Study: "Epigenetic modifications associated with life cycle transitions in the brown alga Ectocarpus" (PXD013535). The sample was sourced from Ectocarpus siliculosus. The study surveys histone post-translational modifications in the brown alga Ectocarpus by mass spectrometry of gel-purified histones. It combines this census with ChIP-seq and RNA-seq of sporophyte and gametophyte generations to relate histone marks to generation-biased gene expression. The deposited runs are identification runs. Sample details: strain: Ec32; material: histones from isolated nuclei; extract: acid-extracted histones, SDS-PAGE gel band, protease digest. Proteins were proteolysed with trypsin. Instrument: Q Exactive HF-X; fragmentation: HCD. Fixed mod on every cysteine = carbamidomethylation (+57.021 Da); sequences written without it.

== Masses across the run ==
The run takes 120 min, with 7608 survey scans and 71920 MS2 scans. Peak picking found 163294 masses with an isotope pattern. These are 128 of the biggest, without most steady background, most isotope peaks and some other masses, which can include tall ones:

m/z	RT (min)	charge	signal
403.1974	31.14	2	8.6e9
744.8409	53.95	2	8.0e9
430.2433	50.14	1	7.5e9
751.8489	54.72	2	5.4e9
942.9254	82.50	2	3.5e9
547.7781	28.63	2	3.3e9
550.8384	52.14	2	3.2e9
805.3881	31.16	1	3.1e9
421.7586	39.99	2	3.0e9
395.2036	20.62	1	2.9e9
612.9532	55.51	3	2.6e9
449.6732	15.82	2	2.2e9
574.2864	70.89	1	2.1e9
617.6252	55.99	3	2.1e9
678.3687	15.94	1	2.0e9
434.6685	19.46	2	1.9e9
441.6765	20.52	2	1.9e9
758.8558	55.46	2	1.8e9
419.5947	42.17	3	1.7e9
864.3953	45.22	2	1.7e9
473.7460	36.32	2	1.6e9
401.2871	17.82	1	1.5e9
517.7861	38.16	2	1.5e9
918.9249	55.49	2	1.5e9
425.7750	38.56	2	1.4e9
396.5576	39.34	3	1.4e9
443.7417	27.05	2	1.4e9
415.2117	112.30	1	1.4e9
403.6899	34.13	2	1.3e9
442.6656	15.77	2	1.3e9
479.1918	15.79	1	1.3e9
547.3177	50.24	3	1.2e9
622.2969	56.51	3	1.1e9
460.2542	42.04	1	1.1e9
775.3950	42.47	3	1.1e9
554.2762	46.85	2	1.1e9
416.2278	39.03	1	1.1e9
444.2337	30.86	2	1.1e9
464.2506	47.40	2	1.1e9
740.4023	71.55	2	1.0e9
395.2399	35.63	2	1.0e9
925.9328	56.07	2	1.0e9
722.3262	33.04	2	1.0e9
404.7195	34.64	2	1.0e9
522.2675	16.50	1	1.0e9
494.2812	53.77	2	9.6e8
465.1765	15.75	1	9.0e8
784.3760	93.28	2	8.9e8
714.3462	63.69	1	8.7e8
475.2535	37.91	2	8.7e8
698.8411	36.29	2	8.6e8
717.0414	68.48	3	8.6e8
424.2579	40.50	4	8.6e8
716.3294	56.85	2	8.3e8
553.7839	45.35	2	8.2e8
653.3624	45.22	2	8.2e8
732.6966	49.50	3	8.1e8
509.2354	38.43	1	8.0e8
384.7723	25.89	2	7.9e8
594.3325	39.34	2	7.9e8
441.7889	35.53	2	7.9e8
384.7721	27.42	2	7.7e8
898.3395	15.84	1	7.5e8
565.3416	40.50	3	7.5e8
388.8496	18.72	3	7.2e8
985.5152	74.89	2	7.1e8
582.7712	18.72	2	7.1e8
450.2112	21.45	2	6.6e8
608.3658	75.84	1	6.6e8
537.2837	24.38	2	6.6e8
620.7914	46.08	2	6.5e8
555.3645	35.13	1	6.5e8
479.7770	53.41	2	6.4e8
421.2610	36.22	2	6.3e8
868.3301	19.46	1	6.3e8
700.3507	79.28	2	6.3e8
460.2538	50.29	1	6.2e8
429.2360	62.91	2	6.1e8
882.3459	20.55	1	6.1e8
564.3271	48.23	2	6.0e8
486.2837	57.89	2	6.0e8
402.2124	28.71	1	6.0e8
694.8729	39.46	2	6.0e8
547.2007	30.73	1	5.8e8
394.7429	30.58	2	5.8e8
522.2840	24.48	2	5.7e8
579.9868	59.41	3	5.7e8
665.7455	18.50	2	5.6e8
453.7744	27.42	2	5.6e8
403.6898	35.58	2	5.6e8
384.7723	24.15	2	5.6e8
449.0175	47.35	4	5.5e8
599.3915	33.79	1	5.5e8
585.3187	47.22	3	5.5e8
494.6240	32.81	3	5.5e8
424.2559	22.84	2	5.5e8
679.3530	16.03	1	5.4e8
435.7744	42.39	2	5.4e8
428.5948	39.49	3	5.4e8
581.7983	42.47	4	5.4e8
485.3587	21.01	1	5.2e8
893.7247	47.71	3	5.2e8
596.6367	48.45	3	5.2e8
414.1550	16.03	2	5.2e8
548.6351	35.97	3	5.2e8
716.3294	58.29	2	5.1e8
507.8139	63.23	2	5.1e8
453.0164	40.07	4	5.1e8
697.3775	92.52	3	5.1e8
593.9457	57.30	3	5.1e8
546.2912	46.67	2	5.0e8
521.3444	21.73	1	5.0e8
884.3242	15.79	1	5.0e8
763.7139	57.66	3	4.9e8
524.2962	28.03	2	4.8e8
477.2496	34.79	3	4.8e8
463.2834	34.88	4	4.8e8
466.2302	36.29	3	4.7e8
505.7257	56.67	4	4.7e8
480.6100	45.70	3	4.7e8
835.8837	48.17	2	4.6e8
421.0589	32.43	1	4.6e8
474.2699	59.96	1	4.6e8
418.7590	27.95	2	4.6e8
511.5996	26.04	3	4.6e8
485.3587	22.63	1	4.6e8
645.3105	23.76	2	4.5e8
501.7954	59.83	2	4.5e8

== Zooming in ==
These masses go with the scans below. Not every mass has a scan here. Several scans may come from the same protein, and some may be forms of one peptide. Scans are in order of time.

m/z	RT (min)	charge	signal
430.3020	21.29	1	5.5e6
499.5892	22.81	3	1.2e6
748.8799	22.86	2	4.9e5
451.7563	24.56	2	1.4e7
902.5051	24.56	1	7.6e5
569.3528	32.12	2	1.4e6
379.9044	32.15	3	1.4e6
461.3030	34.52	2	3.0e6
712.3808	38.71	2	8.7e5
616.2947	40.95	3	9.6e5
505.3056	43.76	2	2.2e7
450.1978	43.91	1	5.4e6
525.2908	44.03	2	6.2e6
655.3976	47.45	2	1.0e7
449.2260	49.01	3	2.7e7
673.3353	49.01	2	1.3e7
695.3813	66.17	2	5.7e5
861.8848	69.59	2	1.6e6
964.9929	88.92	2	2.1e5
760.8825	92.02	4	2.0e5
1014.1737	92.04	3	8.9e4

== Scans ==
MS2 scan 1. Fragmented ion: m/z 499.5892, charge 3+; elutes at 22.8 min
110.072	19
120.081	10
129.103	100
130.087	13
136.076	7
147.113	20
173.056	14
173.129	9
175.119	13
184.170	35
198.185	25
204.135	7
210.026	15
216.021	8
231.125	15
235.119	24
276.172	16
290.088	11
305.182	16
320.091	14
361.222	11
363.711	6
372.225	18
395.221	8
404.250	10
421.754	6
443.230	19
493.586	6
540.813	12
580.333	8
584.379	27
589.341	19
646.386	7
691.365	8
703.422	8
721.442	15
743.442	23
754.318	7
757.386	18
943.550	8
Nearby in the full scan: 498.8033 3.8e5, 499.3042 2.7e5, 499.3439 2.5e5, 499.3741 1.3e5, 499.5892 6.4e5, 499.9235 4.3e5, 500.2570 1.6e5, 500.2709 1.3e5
Best match: N[+0.9840]GM[+15.9949]PHTVPNKVTGK (confidence 0.99)
Source protein: Small ribosomal subunit protein uS5 (Esi_0345_0012, D7FYI4)
Fragment assignments: Imm-H = 110.07; y1-H2O = 129.10; y1-NH3 = 130.09; y1 = 147.11; b2 = 173.06; y2 = 204.14; y3 = 305.18; b3 = 320.09; y7-NH3++ = 363.71; y7++ = 372.23; y4 = 404.25; y8++ = 421.75; parent-H2O+++ = 493.59; y10++ = 540.81; y11-H2O++ = 580.33; y11++ = 589.34; y6 = 646.39; y13++ = 691.37; y7 = 743.44; b7 = 754.32; y9 = 943.55

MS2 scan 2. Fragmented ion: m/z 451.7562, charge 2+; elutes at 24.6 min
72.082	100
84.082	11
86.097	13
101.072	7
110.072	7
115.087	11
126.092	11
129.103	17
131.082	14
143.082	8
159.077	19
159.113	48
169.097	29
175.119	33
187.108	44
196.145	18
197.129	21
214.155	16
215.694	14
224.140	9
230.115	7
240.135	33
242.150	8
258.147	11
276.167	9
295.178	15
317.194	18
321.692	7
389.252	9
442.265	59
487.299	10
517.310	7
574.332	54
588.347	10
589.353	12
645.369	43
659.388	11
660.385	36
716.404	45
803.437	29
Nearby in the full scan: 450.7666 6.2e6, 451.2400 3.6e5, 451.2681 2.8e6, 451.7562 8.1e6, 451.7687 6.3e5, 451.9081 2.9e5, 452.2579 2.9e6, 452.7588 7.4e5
Best match: VSAAGQITR (confidence 0.99)
Source protein: Small ribosomal subunit protein uS5 (Esi_0345_0012, D7FYI4)
Fragment assignments: Imm-V = 72.08; Imm-L/I = 86.10; Imm-Q = 101.07; int(AA-CO) = 115.09; int(SA-CO) = 131.08; int(AA) = 143.08; int(SA) = 159.08; a2 = 159.11; b2-H2O = 169.10; y1 = 175.12; b2 = 187.11; int(QI-CO) = 214.16; int(SAA) = 230.12; b3-H2O = 240.14; int(QI) = 242.15; b3 = 258.15; y2 = 276.17; y3 = 389.25; y4 = 517.31; y5 = 574.33; y6 = 645.37; y7 = 716.40; y8 = 803.44

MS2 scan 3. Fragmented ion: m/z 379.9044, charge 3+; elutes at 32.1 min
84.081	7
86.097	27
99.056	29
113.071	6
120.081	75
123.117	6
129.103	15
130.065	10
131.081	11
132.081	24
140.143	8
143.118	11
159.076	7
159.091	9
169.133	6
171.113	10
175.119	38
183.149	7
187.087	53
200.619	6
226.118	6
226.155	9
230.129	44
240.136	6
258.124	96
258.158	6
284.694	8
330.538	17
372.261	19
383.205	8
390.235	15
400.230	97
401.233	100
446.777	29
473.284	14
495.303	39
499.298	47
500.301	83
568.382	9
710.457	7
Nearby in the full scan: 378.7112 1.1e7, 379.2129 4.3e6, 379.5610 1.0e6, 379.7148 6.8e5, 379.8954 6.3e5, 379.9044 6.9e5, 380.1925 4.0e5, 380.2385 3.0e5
Best match: GTGLVAAPVPKK (confidence 0.90)
Source protein: Small ribosomal subunit protein uS5 (Esi_0345_0012, D7FYI4)
Fragment assignments: Imm-K-NH3 = 84.08; Imm-L/I = 86.10; y1-H2O = 129.10; a2 = 131.08; b2 = 159.08; y5++ = 284.69; y3 = 372.26; y5 = 568.38; y7 = 710.46

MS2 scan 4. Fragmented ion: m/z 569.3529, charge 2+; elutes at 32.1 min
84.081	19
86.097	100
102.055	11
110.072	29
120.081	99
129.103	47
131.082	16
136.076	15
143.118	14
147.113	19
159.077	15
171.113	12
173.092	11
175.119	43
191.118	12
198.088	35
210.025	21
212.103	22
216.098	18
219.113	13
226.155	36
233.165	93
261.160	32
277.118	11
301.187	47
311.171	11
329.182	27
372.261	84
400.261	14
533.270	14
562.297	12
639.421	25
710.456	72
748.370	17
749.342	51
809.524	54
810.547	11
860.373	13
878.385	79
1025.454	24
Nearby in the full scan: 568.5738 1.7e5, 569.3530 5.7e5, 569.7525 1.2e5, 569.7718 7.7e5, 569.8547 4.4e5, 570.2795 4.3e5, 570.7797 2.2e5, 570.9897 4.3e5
The same neutral mass as scan 3, at another charge and at about the same time. Shared peaks include that scan's b2, y3 and y7.
Best match: GTGLVAAPVPKK (confidence 0.99)
Source protein: Small ribosomal subunit protein uS5 (Esi_0345_0012, D7FYI4)
Fragment assignments: Imm-K-NH3 = 84.08; Imm-L/I = 86.10; y1-H2O = 129.10; a2 = 131.08; y1 = 147.11; b2 = 159.08; b3-H2O = 198.09; b3 = 216.10; a4 = 301.19; b4-H2O = 311.17; b4 = 329.18; y3 = 372.26; y6 = 639.42; y7 = 710.46; y8 = 809.52

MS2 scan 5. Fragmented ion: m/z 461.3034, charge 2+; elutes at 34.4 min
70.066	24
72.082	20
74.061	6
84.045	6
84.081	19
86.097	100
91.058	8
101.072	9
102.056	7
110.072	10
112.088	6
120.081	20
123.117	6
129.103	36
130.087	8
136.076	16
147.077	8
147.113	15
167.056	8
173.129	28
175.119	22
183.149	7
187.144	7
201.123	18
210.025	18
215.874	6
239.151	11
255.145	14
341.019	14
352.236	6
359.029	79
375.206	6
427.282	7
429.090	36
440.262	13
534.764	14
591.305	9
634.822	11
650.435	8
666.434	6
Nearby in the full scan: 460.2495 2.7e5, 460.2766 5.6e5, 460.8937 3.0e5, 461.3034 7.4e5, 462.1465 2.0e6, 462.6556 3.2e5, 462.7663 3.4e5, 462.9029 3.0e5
Best match: VRLIPAPR (confidence 0.98)
Source protein: Small ribosomal subunit protein uS5 (Esi_0345_0012, D7FYI4)
Fragment assignments: Imm-P = 70.07; Imm-V = 72.08; Imm-L/I = 86.10; Imm-R-NH3 = 112.09; y1 = 175.12; b2-NH3 = 239.15; y2-NH3 = 255.15; b3-NH3 = 352.24; y4 = 440.26; b6 = 650.44; y6 = 666.43

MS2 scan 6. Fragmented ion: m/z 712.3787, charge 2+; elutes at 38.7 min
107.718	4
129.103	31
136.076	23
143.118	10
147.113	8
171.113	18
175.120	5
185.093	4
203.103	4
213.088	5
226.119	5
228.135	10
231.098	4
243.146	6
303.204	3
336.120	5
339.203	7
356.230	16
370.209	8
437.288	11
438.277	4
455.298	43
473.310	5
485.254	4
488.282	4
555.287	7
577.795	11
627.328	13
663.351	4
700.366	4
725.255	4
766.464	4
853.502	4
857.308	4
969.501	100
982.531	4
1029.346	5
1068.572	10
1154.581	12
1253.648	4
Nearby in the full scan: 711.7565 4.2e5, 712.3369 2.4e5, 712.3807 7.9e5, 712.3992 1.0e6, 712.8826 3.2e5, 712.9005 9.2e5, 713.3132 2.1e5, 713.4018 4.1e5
Best match: VAVGDESGHVGLGVK (confidence 0.99)
Source protein: Small ribosomal subunit protein uS5 (Esi_0345_0012, D7FYI4)
Fragment assignments: y1-H2O = 129.10; a2 = 143.12; y1 = 147.11; b2 = 171.11; int(AVG) = 228.14; y3 = 303.20; y5 = 473.31; y12++ = 577.80; y13++ = 627.33; y8 = 766.46; y9 = 853.50; y10 = 982.53; y12 = 1154.58; y13 = 1253.65

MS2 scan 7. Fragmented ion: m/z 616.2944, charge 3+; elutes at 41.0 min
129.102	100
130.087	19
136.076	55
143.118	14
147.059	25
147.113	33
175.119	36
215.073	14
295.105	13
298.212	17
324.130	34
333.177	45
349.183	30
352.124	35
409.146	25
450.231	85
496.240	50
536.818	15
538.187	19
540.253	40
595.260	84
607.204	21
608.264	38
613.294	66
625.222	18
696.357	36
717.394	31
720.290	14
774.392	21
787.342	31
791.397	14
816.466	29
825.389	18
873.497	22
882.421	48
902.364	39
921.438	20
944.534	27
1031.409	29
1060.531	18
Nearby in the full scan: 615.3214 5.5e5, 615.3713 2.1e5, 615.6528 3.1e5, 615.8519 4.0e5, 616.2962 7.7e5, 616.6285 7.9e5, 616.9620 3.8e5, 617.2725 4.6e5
Best match: KLLSM[+15.9949]AGVED[+14.0157]CYTSSR (confidence 0.90)
Source protein: Small ribosomal subunit protein uS5 (Esi_0345_0012, D7FYI4)
Fragment assignments: Imm-Y = 136.08; y1 = 175.12; y3 = 349.18; y4 = 450.23; y5 = 613.29; b7 = 717.39; b8 = 816.47; y7 = 902.36; y8 = 1031.41

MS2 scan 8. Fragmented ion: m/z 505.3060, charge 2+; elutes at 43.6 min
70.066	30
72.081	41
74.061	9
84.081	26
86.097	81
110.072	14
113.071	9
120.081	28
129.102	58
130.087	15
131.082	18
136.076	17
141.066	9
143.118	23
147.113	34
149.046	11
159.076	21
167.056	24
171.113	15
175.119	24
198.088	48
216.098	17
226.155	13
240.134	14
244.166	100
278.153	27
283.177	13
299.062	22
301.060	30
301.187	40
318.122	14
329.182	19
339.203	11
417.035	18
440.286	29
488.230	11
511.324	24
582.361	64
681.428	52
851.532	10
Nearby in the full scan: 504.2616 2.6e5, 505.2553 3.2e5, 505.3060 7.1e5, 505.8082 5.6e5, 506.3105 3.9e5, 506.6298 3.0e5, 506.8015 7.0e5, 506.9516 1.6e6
Relative to scan 4, the neutral mass is about 128.09 Da lighter. Shared peaks include scan 4's b2, b3, b4 and y1. Shifted by that mass: that scan's y3 to 244.17 (y2 here), y6 to 511.32 (y5 here), y7 to 582.36 (y6 here), y8 to 681.43 (y7 here).
Best match: GTGLVAAPVPK (confidence 0.99)
Source protein: Small ribosomal subunit protein uS5 (Esi_0345_0012, D7FYI4)
Fragment assignments: Imm-P = 70.07; Imm-V = 72.08; Imm-T = 74.06; Imm-K-NH3 = 84.08; Imm-L/I = 86.10; y1-H2O = 129.10; y1-NH3 = 130.09; a2 = 131.08; b2-H2O = 141.07; int(GL-CO) = 143.12; y1 = 147.11; b2 = 159.08; int(GL) = 171.11; b3-H2O = 198.09; b3 = 216.10; y2-H2O = 226.16; int(AAP) = 240.13; y2 = 244.17; a4 = 301.19; b4 = 329.18; int(VAAP) = 339.20; y4 = 440.29; y5 = 511.32; y6 = 582.36; y7 = 681.43; y9 = 851.53

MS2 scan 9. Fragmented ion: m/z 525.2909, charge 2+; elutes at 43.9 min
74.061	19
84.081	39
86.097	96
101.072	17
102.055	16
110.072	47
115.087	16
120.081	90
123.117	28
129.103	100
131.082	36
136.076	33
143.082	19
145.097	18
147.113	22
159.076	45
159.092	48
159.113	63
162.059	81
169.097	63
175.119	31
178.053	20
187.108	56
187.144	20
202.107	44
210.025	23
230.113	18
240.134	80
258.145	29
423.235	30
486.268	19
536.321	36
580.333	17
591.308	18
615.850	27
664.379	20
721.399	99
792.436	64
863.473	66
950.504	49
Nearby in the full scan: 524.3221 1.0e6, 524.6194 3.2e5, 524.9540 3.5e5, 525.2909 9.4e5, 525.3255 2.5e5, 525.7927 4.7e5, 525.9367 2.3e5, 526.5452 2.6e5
Relative to scan 2, the neutral mass is about 147.07 Da heavier. The peaks in common include that scan's b2 and b3. Shifted by that mass: scan 2's y2 to 423.24 (y3 here), y3 to 536.32 (y4 here), y4 to 664.38 (y5 here), y5 to 721.40 (y6 here), y6 to 792.44 (y7 here).
Best match: VSAAGQITRF (confidence 0.99)
Source protein: Small ribosomal subunit protein uS5 (Esi_0345_0012, D7FYI4)
Fragment assignments: Imm-T = 74.06; Imm-L/I = 86.10; Imm-Q = 101.07; int(AA-CO) = 115.09; Imm-F = 120.08; int(SA-CO) = 131.08; int(AA) = 143.08; int(SA) = 159.08; a2 = 159.11; b2-H2O = 169.10; b2 = 187.11; int(SAA) = 230.11; b3-H2O = 240.13; b3 = 258.15; y3 = 423.24; y4 = 536.32; y5 = 664.38; y6 = 721.40; y7 = 792.44; y8 = 863.47; y9 = 950.50

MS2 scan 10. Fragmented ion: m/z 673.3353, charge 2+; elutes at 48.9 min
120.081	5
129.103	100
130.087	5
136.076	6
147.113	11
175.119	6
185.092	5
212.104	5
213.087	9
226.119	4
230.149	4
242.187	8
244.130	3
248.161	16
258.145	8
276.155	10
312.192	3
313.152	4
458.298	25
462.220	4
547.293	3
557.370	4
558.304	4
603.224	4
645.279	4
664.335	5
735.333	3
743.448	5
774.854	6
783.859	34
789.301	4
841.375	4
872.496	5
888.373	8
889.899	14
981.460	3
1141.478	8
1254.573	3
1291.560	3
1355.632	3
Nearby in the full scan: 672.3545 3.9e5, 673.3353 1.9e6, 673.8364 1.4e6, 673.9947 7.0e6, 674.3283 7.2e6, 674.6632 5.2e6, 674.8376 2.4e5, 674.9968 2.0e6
Best match: DDDKEWVPITK (confidence 0.99)
Source protein: Small ribosomal subunit protein uS5 (Esi_0345_0012, D7FYI4)
Fragment assignments: y1-H2O = 129.10; y1-NH3 = 130.09; y1 = 147.11; y2-H2O = 230.15; y2 = 248.16; int(PIT) = 312.19; y4 = 458.30; y5 = 557.37; y9++ = 558.30; b5 = 603.22; parent-H2O++ = 664.34; y6 = 743.45; b6 = 789.30; y7 = 872.50; b7 = 888.37

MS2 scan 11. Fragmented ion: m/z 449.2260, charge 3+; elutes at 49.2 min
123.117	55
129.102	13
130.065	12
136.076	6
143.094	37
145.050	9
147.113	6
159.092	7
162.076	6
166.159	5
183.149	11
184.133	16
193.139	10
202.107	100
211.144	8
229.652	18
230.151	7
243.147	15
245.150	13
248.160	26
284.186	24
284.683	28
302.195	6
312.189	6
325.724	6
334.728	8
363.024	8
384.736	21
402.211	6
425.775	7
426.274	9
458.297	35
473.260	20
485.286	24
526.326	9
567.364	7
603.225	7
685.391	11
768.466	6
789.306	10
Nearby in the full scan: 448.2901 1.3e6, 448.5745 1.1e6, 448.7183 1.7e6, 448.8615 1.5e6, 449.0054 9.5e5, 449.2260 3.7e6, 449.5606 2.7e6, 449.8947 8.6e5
Same neutral mass as scan 10, in a different charge state and at about the same time. Recurring here: that scan's b5, b6, y1, y2 and y4.
Best match: DDDKEWVPITK (confidence 0.99)
Source protein: Small ribosomal subunit protein uS5 (Esi_0345_0012, D7FYI4)
Fragment assignments: y1-H2O = 129.10; y1 = 147.11; Imm-W = 159.09; y4++ = 229.65; y2-H2O = 230.15; y2 = 248.16; y4 = 458.30; b5 = 603.23; b6 = 789.31

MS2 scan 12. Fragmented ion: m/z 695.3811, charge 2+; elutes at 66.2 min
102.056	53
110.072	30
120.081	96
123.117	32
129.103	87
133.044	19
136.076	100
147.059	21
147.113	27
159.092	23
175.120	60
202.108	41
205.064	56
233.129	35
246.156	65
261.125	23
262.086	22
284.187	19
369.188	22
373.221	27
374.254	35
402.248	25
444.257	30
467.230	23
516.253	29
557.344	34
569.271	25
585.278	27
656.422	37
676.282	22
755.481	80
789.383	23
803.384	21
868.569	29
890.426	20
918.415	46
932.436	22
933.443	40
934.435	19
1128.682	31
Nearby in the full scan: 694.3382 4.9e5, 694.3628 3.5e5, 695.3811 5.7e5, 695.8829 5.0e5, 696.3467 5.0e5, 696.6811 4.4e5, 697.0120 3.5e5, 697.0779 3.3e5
Best match: M[+15.9949]GGPYIVVLAPTR (confidence 0.99)
Source protein: RNA helicase (Esi_0014_0190, D8LF19)
Fragment assignments: Imm-Y = 136.08; y1 = 175.12; b2 = 205.06; b3 = 262.09; y3 = 373.22; y4 = 444.26; y5 = 557.34; y7 = 755.48; y8 = 868.57; y10 = 1128.68

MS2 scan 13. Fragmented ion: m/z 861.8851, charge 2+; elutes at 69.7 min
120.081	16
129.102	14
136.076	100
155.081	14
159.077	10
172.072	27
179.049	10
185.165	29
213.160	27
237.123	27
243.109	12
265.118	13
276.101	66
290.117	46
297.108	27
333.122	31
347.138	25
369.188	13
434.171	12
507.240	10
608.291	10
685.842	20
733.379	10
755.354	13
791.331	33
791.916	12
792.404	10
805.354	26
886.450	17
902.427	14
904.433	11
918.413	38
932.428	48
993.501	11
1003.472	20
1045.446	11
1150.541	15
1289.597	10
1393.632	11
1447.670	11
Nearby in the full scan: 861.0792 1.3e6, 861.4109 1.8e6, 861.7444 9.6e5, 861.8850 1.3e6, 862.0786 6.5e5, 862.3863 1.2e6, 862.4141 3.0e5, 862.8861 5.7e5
Best match: GNASGDAFTFFTSSDAK (confidence 0.99)
Source protein: RNA helicase (Esi_0014_0190, D8LF19)
Fragment assignments: Imm-F = 120.08; y1-H2O = 129.10; b2 = 172.07; b3 = 243.11; y5 = 507.24; y6 = 608.29; y7 = 755.35; y8 = 902.43; y9 = 1003.47; y10 = 1150.54; y13 = 1393.63

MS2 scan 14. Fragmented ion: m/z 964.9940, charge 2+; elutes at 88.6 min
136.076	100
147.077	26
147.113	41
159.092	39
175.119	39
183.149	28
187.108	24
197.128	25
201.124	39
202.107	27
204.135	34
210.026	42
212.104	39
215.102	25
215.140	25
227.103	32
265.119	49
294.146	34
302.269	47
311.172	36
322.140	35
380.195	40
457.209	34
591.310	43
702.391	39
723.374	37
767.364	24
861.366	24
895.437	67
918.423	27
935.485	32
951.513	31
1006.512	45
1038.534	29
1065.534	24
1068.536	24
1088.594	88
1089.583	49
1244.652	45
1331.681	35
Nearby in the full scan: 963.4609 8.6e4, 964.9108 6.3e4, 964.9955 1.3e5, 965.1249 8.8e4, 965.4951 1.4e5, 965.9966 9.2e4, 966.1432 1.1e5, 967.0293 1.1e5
Best match: TYGYLSPELWKPTVFQ (confidence 0.85); alternatively something unlisted (confidence 0.15)
Source protein: Small ribosomal subunit protein uS5 (Esi_0345_0012, D7FYI4)
Fragment assignments: Imm-Y = 136.08; y1 = 147.08; Imm-W = 159.09; b2 = 265.12; y2 = 294.15; b3 = 322.14; y5 = 591.31; y6-NH3 = 702.39; y10 = 1244.65; y11 = 1331.68

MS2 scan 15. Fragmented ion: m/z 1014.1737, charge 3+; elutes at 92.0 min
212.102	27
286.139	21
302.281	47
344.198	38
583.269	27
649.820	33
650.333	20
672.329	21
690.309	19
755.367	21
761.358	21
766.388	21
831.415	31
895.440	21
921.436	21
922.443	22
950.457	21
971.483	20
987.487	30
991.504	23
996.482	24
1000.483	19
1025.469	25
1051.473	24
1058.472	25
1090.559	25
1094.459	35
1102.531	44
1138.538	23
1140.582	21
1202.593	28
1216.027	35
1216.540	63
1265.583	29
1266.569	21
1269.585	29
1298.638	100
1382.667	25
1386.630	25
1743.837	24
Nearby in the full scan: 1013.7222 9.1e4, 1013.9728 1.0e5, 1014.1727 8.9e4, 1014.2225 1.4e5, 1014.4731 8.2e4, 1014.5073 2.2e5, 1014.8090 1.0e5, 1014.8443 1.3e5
Best match: GLDVKDISYVINYDFPVDGVENYIHR (confidence 0.90)
Source protein: RNA helicase (Esi_0014_0190, D8LF19)
Fragment assignments: b3 = 286.14; y11++ = 649.82; y6 = 831.42; y8 = 987.49; b9 = 991.50; b10 = 1090.56; y9 = 1102.53; y11 = 1298.64

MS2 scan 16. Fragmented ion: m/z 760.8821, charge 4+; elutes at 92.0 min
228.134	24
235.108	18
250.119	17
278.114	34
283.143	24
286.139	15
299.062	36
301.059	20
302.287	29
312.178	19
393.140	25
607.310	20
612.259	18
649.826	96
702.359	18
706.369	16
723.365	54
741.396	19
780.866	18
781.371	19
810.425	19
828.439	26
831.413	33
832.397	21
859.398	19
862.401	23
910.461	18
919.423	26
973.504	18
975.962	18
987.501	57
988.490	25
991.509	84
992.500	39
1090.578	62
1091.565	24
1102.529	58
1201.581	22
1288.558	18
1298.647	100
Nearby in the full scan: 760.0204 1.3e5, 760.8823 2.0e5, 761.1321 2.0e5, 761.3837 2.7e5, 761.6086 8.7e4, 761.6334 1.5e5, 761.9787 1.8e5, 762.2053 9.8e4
The same neutral mass as scan 15, in a different charge state and at about the same time. Recurring here: scan 15's b3, b9, b10, y6, y8, y9, y11 and y11++.
Best match: GLDVKDISYVINYDFPVDGVENYIHR (confidence 0.99)
Source protein: RNA helicase (Esi_0014_0190, D8LF19)
Fragment assignments: int(IN) = 228.13; int(NY-CO) = 250.12; int(NY) = 278.11; b3 = 286.14; y2 = 312.18; int(NYD) = 393.14; y11++ = 649.83; y5 = 702.36; y12++ = 723.37; y13++ = 780.87; y13++ isotope = 781.37; b8-H2O = 810.43; b8 = 828.44; y6 = 831.41; y14++ = 862.40; y15++ = 919.42; b9-H2O = 973.50; y16++ = 975.96; y8 = 987.50; b9 = 991.51; b10 = 1090.58; y9 = 1102.53; y10 = 1201.58; y11 = 1298.65

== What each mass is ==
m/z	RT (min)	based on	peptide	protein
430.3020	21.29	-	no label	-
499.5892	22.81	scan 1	N[+0.9840]GM[+15.9949]PHTVPNKVTGK	Small ribosomal subunit protein uS5 (D7FYI4)
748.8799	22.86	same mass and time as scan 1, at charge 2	N[+0.9840]GM[+15.9949]PHTVPNKVTGK	Small ribosomal subunit protein uS5 (D7FYI4)
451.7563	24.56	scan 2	VSAAGQITR	Small ribosomal subunit protein uS5 (D7FYI4)
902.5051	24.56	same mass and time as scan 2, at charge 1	VSAAGQITR	Small ribosomal subunit protein uS5 (D7FYI4)
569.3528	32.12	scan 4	GTGLVAAPVPKK	Small ribosomal subunit protein uS5 (D7FYI4)
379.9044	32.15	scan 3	GTGLVAAPVPKK	Small ribosomal subunit protein uS5 (D7FYI4)
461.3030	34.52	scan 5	VRLIPAPR	Small ribosomal subunit protein uS5 (D7FYI4)
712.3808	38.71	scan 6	VAVGDESGHVGLGVK	Small ribosomal subunit protein uS5 (D7FYI4)
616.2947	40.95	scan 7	KLLSM[+15.9949]AGVED[+14.0157]CYTSSR	Small ribosomal subunit protein uS5 (D7FYI4)
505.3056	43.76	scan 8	GTGLVAAPVPK	Small ribosomal subunit protein uS5 (D7FYI4)
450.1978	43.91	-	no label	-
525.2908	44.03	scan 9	VSAAGQITRF	Small ribosomal subunit protein uS5 (D7FYI4)
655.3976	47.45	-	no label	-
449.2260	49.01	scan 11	DDDKEWVPITK	Small ribosomal subunit protein uS5 (D7FYI4)
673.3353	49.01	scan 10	DDDKEWVPITK	Small ribosomal subunit protein uS5 (D7FYI4)
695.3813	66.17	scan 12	M[+15.9949]GGPYIVVLAPTR	RNA helicase (D8LF19)
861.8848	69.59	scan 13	GNASGDAFTFFTSSDAK	RNA helicase (D8LF19)
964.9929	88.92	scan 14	TYGYLSPELWKPTVFQ	Small ribosomal subunit protein uS5 (D7FYI4)
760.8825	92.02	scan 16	GLDVKDISYVINYDFPVDGVENYIHR	RNA helicase (D8LF19)
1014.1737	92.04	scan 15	GLDVKDISYVINYDFPVDGVENYIHR	RNA helicase (D8LF19)

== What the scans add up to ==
- Scans 1, 2, 3, 4, 5, 6, 7, 8, 9, 10, 11 and 14: 10 peptides of Small ribosomal subunit protein uS5 (Esi_0345_0012, D7FYI4). These scans cover residues 52-62, 112-121, 125-139, 171-184, 190-224 and 244-259 of its 281 residues.
- Scans 12, 13, 15 and 16: 3 peptides of RNA helicase (Esi_0014_0190, D8LF19). These scans cover residues 219-231, 463-488 and 495-511 of its 572 residues.